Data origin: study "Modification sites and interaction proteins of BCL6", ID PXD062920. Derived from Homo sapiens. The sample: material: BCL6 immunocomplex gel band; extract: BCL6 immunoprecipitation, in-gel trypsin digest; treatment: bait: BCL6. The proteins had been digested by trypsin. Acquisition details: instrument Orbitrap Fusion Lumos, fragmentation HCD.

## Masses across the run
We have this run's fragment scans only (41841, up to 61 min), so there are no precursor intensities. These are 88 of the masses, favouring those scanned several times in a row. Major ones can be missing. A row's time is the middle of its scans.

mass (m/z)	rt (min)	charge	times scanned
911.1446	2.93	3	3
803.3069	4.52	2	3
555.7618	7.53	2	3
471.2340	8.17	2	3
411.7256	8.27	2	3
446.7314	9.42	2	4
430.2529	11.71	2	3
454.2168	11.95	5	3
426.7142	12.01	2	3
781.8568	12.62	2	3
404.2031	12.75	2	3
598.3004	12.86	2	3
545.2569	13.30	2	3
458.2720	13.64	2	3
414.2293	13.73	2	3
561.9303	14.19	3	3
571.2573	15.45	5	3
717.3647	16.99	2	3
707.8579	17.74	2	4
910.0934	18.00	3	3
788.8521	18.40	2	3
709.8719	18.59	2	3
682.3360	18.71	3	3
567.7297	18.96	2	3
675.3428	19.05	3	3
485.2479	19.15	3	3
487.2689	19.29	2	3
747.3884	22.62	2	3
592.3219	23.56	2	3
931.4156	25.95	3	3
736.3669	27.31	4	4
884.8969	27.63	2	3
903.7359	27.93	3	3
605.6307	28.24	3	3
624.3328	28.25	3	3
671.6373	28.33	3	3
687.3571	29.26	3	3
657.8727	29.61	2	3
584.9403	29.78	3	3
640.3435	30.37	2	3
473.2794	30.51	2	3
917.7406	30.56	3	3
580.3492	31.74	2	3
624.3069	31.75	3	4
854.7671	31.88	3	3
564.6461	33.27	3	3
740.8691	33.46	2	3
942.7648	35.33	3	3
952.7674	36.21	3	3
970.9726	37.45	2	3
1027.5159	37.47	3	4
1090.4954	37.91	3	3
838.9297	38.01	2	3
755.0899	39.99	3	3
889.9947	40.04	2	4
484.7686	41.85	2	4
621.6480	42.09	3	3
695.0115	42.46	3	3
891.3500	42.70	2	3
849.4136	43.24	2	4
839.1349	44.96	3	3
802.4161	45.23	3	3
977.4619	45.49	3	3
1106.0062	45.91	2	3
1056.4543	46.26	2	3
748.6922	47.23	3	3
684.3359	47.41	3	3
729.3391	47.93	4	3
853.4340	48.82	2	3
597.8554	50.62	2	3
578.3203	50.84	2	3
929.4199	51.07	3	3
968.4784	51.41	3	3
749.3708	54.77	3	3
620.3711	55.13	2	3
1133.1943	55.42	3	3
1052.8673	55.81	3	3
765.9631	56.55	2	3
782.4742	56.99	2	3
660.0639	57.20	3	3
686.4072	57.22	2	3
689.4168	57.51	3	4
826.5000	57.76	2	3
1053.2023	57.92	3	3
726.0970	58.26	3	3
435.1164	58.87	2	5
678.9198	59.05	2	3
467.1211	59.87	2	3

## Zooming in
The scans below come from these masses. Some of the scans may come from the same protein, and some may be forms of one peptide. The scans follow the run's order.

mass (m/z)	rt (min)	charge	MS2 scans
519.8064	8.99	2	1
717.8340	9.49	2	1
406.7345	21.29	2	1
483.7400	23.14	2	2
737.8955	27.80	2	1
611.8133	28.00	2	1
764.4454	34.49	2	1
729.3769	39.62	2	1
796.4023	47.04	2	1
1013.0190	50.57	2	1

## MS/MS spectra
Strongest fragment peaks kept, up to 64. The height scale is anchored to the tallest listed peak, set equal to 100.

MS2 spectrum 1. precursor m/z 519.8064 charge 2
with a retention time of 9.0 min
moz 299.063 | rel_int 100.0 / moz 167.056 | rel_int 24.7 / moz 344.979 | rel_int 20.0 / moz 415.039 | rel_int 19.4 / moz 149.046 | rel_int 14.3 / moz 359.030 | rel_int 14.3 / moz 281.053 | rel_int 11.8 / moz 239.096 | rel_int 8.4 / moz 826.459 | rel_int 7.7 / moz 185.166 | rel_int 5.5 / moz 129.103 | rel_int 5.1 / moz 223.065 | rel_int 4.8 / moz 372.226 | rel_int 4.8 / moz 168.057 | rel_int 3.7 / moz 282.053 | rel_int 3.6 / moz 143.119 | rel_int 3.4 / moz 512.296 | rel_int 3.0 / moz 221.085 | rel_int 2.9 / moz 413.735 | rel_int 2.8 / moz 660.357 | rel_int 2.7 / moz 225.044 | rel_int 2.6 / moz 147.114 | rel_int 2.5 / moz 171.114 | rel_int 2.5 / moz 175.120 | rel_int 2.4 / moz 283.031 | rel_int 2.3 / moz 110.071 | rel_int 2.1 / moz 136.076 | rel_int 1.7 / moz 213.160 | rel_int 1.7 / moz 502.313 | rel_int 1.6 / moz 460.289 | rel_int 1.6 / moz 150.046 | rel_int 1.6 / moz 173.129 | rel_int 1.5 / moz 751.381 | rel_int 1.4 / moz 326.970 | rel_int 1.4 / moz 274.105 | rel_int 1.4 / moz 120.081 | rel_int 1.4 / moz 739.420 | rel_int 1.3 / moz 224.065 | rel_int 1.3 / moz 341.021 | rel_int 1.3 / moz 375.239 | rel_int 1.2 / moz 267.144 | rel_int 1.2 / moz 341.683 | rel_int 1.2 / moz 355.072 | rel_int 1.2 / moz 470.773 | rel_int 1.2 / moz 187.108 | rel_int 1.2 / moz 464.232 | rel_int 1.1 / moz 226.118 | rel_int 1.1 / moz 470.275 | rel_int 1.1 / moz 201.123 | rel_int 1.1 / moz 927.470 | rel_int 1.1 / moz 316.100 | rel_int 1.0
Fragment matches: {"175.12": "y1 +R", "375.24": "y3 +TV", "512.30": "y4 +H", "739.42": "y6 +NI", "826.46": "y7 +S", "413.74": "y7++", "470.28": "y8++ +L", "213.16": "b2 +VL", "185.17": "a2", "110.07": "Imm-H", "470.77": "y8++ iso1"}
Candidate sequences: {"VLSNIHTVR": "good, 90%"}

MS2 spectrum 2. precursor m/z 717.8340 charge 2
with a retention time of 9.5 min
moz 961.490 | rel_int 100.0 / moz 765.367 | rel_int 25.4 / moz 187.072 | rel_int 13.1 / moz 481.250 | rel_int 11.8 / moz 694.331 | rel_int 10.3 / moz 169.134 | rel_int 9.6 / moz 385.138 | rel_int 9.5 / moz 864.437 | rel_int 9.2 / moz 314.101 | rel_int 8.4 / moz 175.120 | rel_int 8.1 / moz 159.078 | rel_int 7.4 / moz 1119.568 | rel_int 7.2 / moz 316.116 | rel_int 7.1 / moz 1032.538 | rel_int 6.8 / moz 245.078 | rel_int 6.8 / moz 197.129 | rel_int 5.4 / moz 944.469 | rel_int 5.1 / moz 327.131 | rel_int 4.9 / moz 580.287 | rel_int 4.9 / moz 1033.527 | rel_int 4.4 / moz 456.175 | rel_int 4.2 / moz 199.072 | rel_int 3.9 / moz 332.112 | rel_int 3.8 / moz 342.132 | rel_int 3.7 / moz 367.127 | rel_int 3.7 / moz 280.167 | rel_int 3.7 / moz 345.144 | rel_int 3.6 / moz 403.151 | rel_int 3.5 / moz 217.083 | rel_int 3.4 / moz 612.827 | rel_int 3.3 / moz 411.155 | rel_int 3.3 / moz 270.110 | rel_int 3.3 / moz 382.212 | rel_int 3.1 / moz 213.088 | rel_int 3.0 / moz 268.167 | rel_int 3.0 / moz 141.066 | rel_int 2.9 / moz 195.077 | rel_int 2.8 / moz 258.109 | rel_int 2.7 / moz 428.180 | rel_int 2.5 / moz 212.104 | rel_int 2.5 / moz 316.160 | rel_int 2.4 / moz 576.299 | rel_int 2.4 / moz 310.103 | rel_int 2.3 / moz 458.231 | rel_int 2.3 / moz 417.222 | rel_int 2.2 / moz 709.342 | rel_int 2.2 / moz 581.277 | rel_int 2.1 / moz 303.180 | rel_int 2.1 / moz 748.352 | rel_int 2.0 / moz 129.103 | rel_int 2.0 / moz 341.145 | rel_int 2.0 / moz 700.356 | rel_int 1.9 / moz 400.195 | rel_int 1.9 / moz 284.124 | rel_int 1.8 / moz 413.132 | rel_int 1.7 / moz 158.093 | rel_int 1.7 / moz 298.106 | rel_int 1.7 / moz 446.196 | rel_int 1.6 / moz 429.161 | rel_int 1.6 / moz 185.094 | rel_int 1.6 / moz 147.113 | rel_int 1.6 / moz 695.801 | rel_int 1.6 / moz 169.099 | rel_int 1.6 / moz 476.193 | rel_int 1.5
Fragment matches: {"175.12": "y1 +R", "303.18": "y2 +Q", "417.22": "y3 +N", "580.29": "y4 +Y", "694.33": "y5 +N", "765.37": "y6 +A", "864.44": "y7 +V", "961.49": "y8 +P", "481.25": "y8++", "1032.54": "y9 +A", "1119.57": "y10 +S", "187.07": "b2 +AD", "316.12": "b3 +E", "403.15": "b4 +S", "158.09": "y1-NH3", "400.20": "y3-NH3", "944.47": "y8-NH3", "298.11": "b3-H2O", "385.14": "b4-H2O", "456.18": "b5-H2O", "159.08": "a2", "169.10": "AP internal", "169.13": "PV-CO internal", "197.13": "PV internal", "199.07": "ES-H2O internal", "217.08": "ES internal", "245.08": "DE internal", "268.17": "APV internal", "314.10": "DES-H2O internal", "332.11": "DES internal", "382.21": "PVAN internal"}
Candidate sequences: {"ADESAPVANYNQR": "firm, 99%"}

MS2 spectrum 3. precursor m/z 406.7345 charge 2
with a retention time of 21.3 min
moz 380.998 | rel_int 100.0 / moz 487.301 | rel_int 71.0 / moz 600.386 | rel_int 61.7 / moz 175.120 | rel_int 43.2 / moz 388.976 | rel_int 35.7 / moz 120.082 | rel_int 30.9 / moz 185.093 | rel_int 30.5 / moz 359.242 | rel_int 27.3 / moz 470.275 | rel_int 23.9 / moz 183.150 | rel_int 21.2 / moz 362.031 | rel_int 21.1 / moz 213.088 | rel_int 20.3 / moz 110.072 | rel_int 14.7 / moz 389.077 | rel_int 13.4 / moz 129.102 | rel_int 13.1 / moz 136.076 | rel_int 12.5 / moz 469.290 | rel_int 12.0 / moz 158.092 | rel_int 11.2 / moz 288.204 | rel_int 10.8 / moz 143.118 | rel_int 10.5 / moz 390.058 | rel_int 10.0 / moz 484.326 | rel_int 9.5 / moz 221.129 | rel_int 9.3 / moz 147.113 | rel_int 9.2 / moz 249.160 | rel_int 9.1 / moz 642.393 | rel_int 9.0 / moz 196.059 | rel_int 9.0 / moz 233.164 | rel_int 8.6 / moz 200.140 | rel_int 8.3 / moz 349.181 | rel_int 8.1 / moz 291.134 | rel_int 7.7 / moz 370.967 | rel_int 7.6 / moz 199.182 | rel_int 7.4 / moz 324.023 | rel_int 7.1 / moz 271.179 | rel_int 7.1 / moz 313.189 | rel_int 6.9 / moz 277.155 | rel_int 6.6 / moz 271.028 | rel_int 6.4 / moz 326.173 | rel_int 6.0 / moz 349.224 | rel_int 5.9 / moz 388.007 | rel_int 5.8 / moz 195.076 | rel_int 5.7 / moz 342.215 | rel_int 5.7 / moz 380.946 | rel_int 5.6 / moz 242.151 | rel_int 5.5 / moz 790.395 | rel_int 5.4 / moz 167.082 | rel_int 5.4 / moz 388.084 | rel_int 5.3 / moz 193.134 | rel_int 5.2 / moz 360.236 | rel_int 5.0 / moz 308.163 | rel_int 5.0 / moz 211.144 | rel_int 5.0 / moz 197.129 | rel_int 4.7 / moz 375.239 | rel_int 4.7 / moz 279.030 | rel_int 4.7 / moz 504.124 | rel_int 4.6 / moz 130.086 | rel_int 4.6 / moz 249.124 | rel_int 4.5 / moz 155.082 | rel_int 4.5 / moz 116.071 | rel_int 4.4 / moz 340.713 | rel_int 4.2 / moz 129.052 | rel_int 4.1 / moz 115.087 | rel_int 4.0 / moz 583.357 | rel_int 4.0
Fragment matches: {"175.12": "y1 +R", "288.20": "y2 +L", "359.24": "y3 +A", "487.30": "y4 +Q", "600.39": "y5 +L", "349.22": "y6++ +P", "213.09": "b2 +DP", "326.17": "b3 +L", "158.09": "y1-NH3", "271.18": "y2-NH3", "342.22": "y3-NH3", "469.29": "y4-H2O", "470.28": "y4-NH3", "583.36": "y5-NH3", "340.71": "y6-NH3++", "195.08": "b2-H2O", "308.16": "b3-H2O", "185.09": "a2", "313.19": "LQA internal"}
Candidate sequences: {"DPLQALR": "firm, 98%"}

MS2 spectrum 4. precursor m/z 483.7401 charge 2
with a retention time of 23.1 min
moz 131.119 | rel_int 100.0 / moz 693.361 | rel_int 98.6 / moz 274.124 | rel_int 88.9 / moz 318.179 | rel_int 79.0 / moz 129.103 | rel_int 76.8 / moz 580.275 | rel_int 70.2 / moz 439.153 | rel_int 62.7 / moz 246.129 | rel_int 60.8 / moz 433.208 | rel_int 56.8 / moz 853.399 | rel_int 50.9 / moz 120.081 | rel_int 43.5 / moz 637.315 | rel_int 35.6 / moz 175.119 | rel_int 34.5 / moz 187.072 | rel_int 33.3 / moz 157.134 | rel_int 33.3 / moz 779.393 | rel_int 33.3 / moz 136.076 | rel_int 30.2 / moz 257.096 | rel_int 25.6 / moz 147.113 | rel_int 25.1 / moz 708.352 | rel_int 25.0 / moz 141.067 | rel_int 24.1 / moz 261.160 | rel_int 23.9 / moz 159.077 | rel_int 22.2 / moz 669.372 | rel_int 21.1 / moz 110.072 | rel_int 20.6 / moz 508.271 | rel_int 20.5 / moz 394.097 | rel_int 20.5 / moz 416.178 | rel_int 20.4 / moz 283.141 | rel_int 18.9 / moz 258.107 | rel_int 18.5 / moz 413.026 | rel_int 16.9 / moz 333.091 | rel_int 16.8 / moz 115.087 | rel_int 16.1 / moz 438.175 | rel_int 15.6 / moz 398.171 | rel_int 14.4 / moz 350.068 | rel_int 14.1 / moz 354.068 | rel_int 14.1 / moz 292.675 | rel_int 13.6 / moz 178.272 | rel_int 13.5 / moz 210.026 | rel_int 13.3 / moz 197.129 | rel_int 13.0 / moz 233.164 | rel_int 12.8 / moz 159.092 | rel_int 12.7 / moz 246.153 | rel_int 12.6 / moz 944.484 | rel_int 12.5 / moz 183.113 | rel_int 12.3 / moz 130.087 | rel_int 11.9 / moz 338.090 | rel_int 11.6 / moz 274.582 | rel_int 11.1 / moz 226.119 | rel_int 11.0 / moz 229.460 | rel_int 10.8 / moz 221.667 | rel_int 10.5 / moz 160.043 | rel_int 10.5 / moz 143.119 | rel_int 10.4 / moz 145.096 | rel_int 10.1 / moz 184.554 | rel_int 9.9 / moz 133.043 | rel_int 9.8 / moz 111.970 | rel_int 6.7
Fragment matches: {"147.11": "y1 +K", "261.16": "y2 +N", "318.18": "y3 +G", "433.21": "y4 +D", "580.28": "y5 +F", "693.36": "y6 +L", "853.40": "y7 +C[+57.0215]", "274.12": "b2 +LC[+57.0215]", "129.10": "y1-H2O", "130.09": "y1-NH3", "416.18": "y4-NH3", "246.13": "a2", "120.08": "Imm-F", "133.04": "Imm-C(cam)"}
Candidate sequences: {"LC[+57.0215]LFDGNK": "firm, 99%"}

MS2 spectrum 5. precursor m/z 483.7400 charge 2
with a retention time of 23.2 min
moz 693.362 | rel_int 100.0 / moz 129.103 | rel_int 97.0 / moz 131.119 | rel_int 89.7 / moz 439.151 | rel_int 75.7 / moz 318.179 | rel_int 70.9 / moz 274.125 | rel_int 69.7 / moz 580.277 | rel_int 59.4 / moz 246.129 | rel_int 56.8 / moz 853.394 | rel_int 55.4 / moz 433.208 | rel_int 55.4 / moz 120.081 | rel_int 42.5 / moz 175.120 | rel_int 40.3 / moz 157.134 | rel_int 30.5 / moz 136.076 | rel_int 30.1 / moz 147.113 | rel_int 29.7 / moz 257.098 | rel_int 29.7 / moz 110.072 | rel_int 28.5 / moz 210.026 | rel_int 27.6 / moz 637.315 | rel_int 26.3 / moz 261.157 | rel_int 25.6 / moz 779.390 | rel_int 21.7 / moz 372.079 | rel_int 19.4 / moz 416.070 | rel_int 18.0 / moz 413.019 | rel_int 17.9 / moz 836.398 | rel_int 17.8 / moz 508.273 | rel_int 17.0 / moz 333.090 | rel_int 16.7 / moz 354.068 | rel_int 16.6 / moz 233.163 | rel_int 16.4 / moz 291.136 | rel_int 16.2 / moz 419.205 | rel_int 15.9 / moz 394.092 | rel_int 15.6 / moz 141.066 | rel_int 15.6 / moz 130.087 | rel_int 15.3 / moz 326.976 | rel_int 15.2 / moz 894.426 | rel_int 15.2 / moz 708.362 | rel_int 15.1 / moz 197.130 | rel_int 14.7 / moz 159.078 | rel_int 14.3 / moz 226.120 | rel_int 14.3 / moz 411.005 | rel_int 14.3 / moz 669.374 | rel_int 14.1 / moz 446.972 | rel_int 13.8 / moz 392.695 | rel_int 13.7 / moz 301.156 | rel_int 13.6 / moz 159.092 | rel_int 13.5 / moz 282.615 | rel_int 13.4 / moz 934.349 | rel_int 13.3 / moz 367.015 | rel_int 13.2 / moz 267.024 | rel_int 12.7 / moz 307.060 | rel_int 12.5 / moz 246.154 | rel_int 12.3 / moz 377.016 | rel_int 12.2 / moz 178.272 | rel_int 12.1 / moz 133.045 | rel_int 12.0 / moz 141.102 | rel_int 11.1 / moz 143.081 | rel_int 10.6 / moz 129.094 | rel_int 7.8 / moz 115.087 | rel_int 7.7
The same precursor as scan 4 and at about the same time. Recurring here: scan 4's b2, y1, y2, y3, y4, y5, y6 and y7.
Fragment matches: {"147.11": "y1 +K", "261.16": "y2 +N", "318.18": "y3 +G", "433.21": "y4 +D", "580.28": "y5 +F", "693.36": "y6 +L", "853.39": "y7 +C[+57.0215]", "274.13": "b2 +LC[+57.0215]", "129.10": "y1-H2O", "130.09": "y1-NH3", "301.16": "y3-NH3", "246.13": "a2", "120.08": "Imm-F", "133.05": "Imm-C(cam)"}
Candidate sequences: {"LC[+57.0215]LFDGNK": "firm, 99%"}

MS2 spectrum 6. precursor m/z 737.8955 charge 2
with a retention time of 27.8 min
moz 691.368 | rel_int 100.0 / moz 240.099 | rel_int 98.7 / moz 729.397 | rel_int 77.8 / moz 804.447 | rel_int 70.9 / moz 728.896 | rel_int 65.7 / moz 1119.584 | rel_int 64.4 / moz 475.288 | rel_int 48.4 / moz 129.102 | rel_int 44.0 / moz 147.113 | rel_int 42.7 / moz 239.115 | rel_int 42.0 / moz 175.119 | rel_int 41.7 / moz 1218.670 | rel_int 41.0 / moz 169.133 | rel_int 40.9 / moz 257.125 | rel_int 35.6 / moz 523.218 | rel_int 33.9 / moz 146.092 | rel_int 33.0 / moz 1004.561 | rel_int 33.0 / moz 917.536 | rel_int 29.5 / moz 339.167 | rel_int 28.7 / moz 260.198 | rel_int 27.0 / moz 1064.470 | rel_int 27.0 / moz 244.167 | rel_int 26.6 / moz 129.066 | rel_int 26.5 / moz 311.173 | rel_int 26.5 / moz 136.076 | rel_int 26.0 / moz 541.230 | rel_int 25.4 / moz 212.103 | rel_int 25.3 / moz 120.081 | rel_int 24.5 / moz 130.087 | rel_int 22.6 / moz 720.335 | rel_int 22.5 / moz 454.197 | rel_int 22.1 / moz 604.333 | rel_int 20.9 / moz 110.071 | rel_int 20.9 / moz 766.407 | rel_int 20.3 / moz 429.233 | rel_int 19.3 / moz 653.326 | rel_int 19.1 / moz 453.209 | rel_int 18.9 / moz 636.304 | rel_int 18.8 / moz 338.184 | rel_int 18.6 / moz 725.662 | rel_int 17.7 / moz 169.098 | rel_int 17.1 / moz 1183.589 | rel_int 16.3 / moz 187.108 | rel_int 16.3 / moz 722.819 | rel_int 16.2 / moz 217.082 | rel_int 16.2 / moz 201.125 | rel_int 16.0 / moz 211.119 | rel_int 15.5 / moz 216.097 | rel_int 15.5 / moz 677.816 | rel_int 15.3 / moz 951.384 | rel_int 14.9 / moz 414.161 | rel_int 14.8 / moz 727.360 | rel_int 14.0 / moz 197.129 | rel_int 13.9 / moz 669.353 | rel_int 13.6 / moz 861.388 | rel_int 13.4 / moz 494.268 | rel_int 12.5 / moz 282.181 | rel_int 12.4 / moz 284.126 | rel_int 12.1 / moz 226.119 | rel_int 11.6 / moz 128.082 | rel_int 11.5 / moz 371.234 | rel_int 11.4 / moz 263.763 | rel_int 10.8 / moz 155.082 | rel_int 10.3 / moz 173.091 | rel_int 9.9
Fragment matches: {"147.11": "y1 +K", "260.20": "y2 +L", "475.29": "y4 +SQ", "604.33": "y5 +E", "691.37": "y6 +S", "804.45": "y7 +L", "917.54": "y8 +L", "1004.56": "y9 +S", "1119.58": "y10 +D", "1218.67": "y11 +V", "257.13": "b2 +QQ", "129.10": "y1-H2O", "130.09": "y1-NH3", "371.23": "y3-NH3", "494.27": "y9-NH3++", "239.12": "b2-H2O", "240.10": "b2-NH3", "338.18": "b3-H2O", "339.17": "b3-NH3", "453.21": "b4-H2O", "454.20": "b4-NH3", "541.23": "b5-NH3", "653.33": "b6-H2O", "766.41": "b7-H2O", "728.90": "prec-H2O++", "201.13": "SL internal", "216.10": "SQ internal", "217.08": "SE internal", "429.23": "DSLL internal", "729.40": "prec-H2O++ iso1"}
Candidate sequences: {"QQVDSLLSESQLK": "good, 90%"}

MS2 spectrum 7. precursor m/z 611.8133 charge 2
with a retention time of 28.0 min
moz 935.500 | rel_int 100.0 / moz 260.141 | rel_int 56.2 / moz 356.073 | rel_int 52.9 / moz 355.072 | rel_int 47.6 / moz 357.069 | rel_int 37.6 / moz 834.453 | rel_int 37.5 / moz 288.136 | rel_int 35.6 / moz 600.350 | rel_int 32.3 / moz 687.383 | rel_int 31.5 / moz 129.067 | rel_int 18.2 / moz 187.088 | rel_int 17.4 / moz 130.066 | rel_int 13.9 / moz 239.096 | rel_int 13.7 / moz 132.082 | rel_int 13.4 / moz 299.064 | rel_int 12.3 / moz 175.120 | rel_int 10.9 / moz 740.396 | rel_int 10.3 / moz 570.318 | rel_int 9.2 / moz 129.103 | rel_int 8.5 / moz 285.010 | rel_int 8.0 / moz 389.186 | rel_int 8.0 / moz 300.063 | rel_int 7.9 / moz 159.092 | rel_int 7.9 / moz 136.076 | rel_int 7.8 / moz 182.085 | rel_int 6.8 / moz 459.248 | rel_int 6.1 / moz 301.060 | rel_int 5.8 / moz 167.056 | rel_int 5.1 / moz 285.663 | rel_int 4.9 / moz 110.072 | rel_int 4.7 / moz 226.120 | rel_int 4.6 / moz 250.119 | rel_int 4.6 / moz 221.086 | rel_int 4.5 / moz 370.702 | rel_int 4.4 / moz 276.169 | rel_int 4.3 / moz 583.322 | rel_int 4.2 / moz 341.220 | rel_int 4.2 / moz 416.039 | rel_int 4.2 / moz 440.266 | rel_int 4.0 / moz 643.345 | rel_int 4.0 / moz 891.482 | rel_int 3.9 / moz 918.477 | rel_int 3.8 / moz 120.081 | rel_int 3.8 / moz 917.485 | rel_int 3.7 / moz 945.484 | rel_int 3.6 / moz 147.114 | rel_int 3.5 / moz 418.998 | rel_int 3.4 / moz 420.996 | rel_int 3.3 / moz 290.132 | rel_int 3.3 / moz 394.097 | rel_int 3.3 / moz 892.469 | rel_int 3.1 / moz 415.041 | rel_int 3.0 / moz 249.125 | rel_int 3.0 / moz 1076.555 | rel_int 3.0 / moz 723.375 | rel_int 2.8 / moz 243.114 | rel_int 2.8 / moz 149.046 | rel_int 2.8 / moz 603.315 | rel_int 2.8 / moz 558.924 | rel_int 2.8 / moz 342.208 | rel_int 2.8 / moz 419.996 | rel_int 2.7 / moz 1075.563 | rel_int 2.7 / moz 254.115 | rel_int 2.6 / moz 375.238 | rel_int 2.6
Fragment matches: {"175.12": "y1 +R", "276.17": "y2 +T", "375.24": "y3 +V", "600.35": "y5 +PQ", "687.38": "y6 +S", "834.45": "y7 +F", "935.50": "y8 +T", "288.14": "b2 +TW", "389.19": "b3 +T", "583.32": "y5-NH3", "917.49": "y8-H2O", "918.48": "y8-NH3", "459.25": "y8-H2O++", "260.14": "a2", "226.12": "PQ internal", "249.13": "TF internal", "120.08": "Imm-F", "159.09": "Imm-W"}
Candidate sequences: {"TWTFSPQVTR": "firm, 99%"}

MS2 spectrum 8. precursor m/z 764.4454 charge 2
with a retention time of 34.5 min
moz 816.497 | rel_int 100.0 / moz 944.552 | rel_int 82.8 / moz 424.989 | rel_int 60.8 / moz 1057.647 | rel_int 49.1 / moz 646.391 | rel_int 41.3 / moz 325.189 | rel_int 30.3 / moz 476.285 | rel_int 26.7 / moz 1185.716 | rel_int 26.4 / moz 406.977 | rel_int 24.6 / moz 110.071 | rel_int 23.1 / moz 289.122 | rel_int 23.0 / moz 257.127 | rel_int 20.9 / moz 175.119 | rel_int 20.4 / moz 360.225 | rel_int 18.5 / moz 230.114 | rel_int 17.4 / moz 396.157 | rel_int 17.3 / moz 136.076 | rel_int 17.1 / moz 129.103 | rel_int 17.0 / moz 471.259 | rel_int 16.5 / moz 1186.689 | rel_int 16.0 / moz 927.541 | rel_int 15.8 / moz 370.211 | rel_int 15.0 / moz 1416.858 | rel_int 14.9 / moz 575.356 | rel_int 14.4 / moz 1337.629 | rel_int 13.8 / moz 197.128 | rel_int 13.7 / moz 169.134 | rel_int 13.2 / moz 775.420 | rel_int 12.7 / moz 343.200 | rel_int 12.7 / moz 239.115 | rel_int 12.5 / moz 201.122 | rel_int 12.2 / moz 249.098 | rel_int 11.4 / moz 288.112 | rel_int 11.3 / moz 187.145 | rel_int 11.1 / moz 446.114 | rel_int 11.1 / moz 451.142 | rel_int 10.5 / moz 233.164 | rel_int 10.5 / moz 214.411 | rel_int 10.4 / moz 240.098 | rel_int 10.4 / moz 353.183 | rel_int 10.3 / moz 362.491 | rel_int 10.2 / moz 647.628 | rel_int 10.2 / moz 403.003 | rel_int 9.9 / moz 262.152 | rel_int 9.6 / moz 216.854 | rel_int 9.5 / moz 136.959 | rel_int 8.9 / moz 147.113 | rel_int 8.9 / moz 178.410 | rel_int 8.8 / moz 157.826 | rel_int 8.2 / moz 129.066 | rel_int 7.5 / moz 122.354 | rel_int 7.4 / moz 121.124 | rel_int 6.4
Fragment matches: {"175.12": "y1 +R", "262.15": "y2 +S", "476.29": "y4 +TI", "575.36": "y5 +V", "646.39": "y6 +A", "816.50": "y8 +GL", "944.55": "y9 +Q", "1057.65": "y10 +L", "1185.72": "y11 +Q", "343.20": "b3 +LTQ", "471.26": "b4 +Q", "927.54": "y9-NH3", "197.13": "b2-H2O", "325.19": "b3-H2O", "187.15": "a2", "201.12": "VT internal", "230.11": "TQ internal", "257.13": "QQ internal", "370.21": "QQL internal"}
Candidate sequences: {"LTQQLQGLAVTISR": "firm, 99%"}

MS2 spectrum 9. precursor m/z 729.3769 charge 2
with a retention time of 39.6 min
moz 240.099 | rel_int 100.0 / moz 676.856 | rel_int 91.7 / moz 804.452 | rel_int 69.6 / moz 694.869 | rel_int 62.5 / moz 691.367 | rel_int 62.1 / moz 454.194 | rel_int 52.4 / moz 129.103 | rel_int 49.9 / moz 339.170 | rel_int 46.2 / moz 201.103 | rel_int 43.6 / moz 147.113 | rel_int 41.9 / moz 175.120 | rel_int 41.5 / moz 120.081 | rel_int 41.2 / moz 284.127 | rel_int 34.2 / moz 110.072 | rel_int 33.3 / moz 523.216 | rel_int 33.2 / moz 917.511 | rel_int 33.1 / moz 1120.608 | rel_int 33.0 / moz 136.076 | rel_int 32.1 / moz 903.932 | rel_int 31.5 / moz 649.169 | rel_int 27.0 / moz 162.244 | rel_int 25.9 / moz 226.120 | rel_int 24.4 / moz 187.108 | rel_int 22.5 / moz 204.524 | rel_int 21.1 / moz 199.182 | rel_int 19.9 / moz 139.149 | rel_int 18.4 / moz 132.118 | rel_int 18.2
Against scan 6, this peptide measures about 17.04 Da lighter. Shared peaks include scan 6's y1, y6 and y7.
Fragment matches: {"147.11": "y1 +K", "691.37": "y6", "804.45": "y7 +L", "240.10": "b2 +[-17.0265]-QQ", "339.17": "b3 +V", "454.19": "b4 +D", "129.10": "y1-H2O", "523.22": "b5-H2O"}
Candidate sequences: {"[-17.0265]-QQVDSLLSESQLK": "firm, 99%"}

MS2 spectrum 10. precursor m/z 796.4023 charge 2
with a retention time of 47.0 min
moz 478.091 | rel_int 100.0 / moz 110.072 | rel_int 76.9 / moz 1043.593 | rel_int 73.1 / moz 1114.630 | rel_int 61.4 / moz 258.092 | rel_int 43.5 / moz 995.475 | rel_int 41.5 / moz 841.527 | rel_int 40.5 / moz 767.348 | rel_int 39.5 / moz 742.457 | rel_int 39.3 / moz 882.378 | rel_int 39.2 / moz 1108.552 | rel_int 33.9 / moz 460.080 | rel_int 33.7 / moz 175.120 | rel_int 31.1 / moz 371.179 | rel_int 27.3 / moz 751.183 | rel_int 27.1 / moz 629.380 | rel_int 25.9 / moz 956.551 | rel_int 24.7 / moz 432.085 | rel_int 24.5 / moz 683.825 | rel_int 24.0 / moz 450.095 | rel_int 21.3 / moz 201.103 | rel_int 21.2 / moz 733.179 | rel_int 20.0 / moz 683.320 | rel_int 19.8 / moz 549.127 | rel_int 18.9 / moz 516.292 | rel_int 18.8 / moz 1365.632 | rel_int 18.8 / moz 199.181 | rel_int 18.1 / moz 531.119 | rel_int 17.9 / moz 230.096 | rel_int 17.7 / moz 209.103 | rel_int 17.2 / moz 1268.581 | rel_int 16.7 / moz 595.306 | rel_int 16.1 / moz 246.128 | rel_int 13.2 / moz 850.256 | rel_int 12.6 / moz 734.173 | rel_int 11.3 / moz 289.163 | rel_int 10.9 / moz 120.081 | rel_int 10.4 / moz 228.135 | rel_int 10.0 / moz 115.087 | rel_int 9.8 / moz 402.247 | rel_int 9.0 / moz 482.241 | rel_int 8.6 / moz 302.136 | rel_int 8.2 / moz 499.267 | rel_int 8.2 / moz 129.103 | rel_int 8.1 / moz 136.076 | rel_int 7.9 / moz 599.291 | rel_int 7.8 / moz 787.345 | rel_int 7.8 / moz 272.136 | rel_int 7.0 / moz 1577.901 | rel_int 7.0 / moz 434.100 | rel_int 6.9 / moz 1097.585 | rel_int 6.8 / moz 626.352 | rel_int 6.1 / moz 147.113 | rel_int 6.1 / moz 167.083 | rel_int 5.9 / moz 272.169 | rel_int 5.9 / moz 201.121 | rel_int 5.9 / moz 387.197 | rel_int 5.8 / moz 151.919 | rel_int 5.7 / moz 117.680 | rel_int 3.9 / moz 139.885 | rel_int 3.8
Fragment matches: {"175.12": "y1 +R", "595.31": "y4 +C[+57.0215]FI", "767.35": "y6 +GD", "882.38": "y7 +D", "995.48": "y8 +L", "1108.55": "y9 +L", "1268.58": "y10 +C[+57.0215]", "1365.63": "y11 +P", "683.32": "y11++", "199.18": "a2", "371.18": "LPC[+57.0215] internal", "599.29": "PC[+57.0215]LLD internal", "120.08": "Imm-F", "683.83": "y11++ iso1"}
Candidate sequences: {"ILPC[+57.0215]LLDGDC[+57.0215]FIR": "firm, 99%"}

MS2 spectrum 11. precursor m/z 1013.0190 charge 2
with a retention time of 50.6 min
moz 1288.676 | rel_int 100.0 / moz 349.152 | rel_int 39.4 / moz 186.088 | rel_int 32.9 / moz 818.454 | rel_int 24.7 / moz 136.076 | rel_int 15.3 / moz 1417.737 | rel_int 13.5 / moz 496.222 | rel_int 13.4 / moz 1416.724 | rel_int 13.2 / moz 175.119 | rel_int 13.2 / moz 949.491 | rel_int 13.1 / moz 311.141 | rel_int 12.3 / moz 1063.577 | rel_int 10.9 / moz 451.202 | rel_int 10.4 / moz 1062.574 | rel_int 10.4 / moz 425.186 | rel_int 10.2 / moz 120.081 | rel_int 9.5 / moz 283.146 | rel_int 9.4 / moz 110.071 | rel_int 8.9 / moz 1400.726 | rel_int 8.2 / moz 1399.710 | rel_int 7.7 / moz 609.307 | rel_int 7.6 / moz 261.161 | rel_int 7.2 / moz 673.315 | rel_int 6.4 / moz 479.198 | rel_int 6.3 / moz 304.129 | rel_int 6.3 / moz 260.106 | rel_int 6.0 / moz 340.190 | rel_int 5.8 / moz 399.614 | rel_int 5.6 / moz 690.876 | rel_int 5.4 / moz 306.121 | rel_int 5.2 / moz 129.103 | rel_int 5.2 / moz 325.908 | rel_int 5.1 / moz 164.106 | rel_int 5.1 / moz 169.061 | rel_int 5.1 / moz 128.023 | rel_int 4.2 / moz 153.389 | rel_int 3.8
Fragment matches: {"175.12": "y1 +R", "818.45": "y7", "949.49": "y8 +M", "1062.57": "y9 +L", "1288.68": "y11 +PE", "1416.72": "y12 +Q", "186.09": "b2 +AN", "349.15": "b3 +Y", "496.22": "b4 +F", "609.31": "b5 +L", "1399.71": "y12-NH3", "169.06": "b2-NH3", "479.20": "b4-NH3", "261.16": "FL internal", "283.15": "YF-CO internal", "311.14": "YF internal", "340.19": "PEL internal", "425.19": "NYF internal", "120.08": "Imm-F", "136.08": "Imm-Y", "1063.58": "y9 iso1", "1400.73": "y12-NH3 iso1", "1417.74": "y12 iso1"}
Candidate sequences: {"ANYFLQPELMPSQLAFR": "firm, 99%"}

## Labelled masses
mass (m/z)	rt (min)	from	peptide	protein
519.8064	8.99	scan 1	VLSNIHTVR	NPHP1
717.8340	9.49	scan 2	ADESAPVANYNQR	NPHP1
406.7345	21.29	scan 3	DPLQALR	NPHP1 (or a close relative)
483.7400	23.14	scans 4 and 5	LC[+57.0215]LFDGNK	NPHP1
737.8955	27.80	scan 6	QQVDSLLSESQLK	NPHP1
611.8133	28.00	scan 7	TWTFSPQVTR	NPHP1
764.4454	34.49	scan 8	LTQQLQGLAVTISR	NPHP1
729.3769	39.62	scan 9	[-17.0265]-QQVDSLLSESQLK	NPHP1
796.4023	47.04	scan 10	ILPC[+57.0215]LLDGDC[+57.0215]FIR	NPHP1
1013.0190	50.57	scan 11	ANYFLQPELMPSQLAFR	NPHP1

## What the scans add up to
- Scans 1, 2, 3, 4, 5, 6, 7, 8, 9, 10 and 11: 9 peptides of Nephrocystin-1 (NPHP1, O15259). These scans cover residues 8-14, 22-34, 69-81, 92-105, 347-363, 409-425 and 435-457 of its 732 residues. 1 of the peptides could also come from a close relative.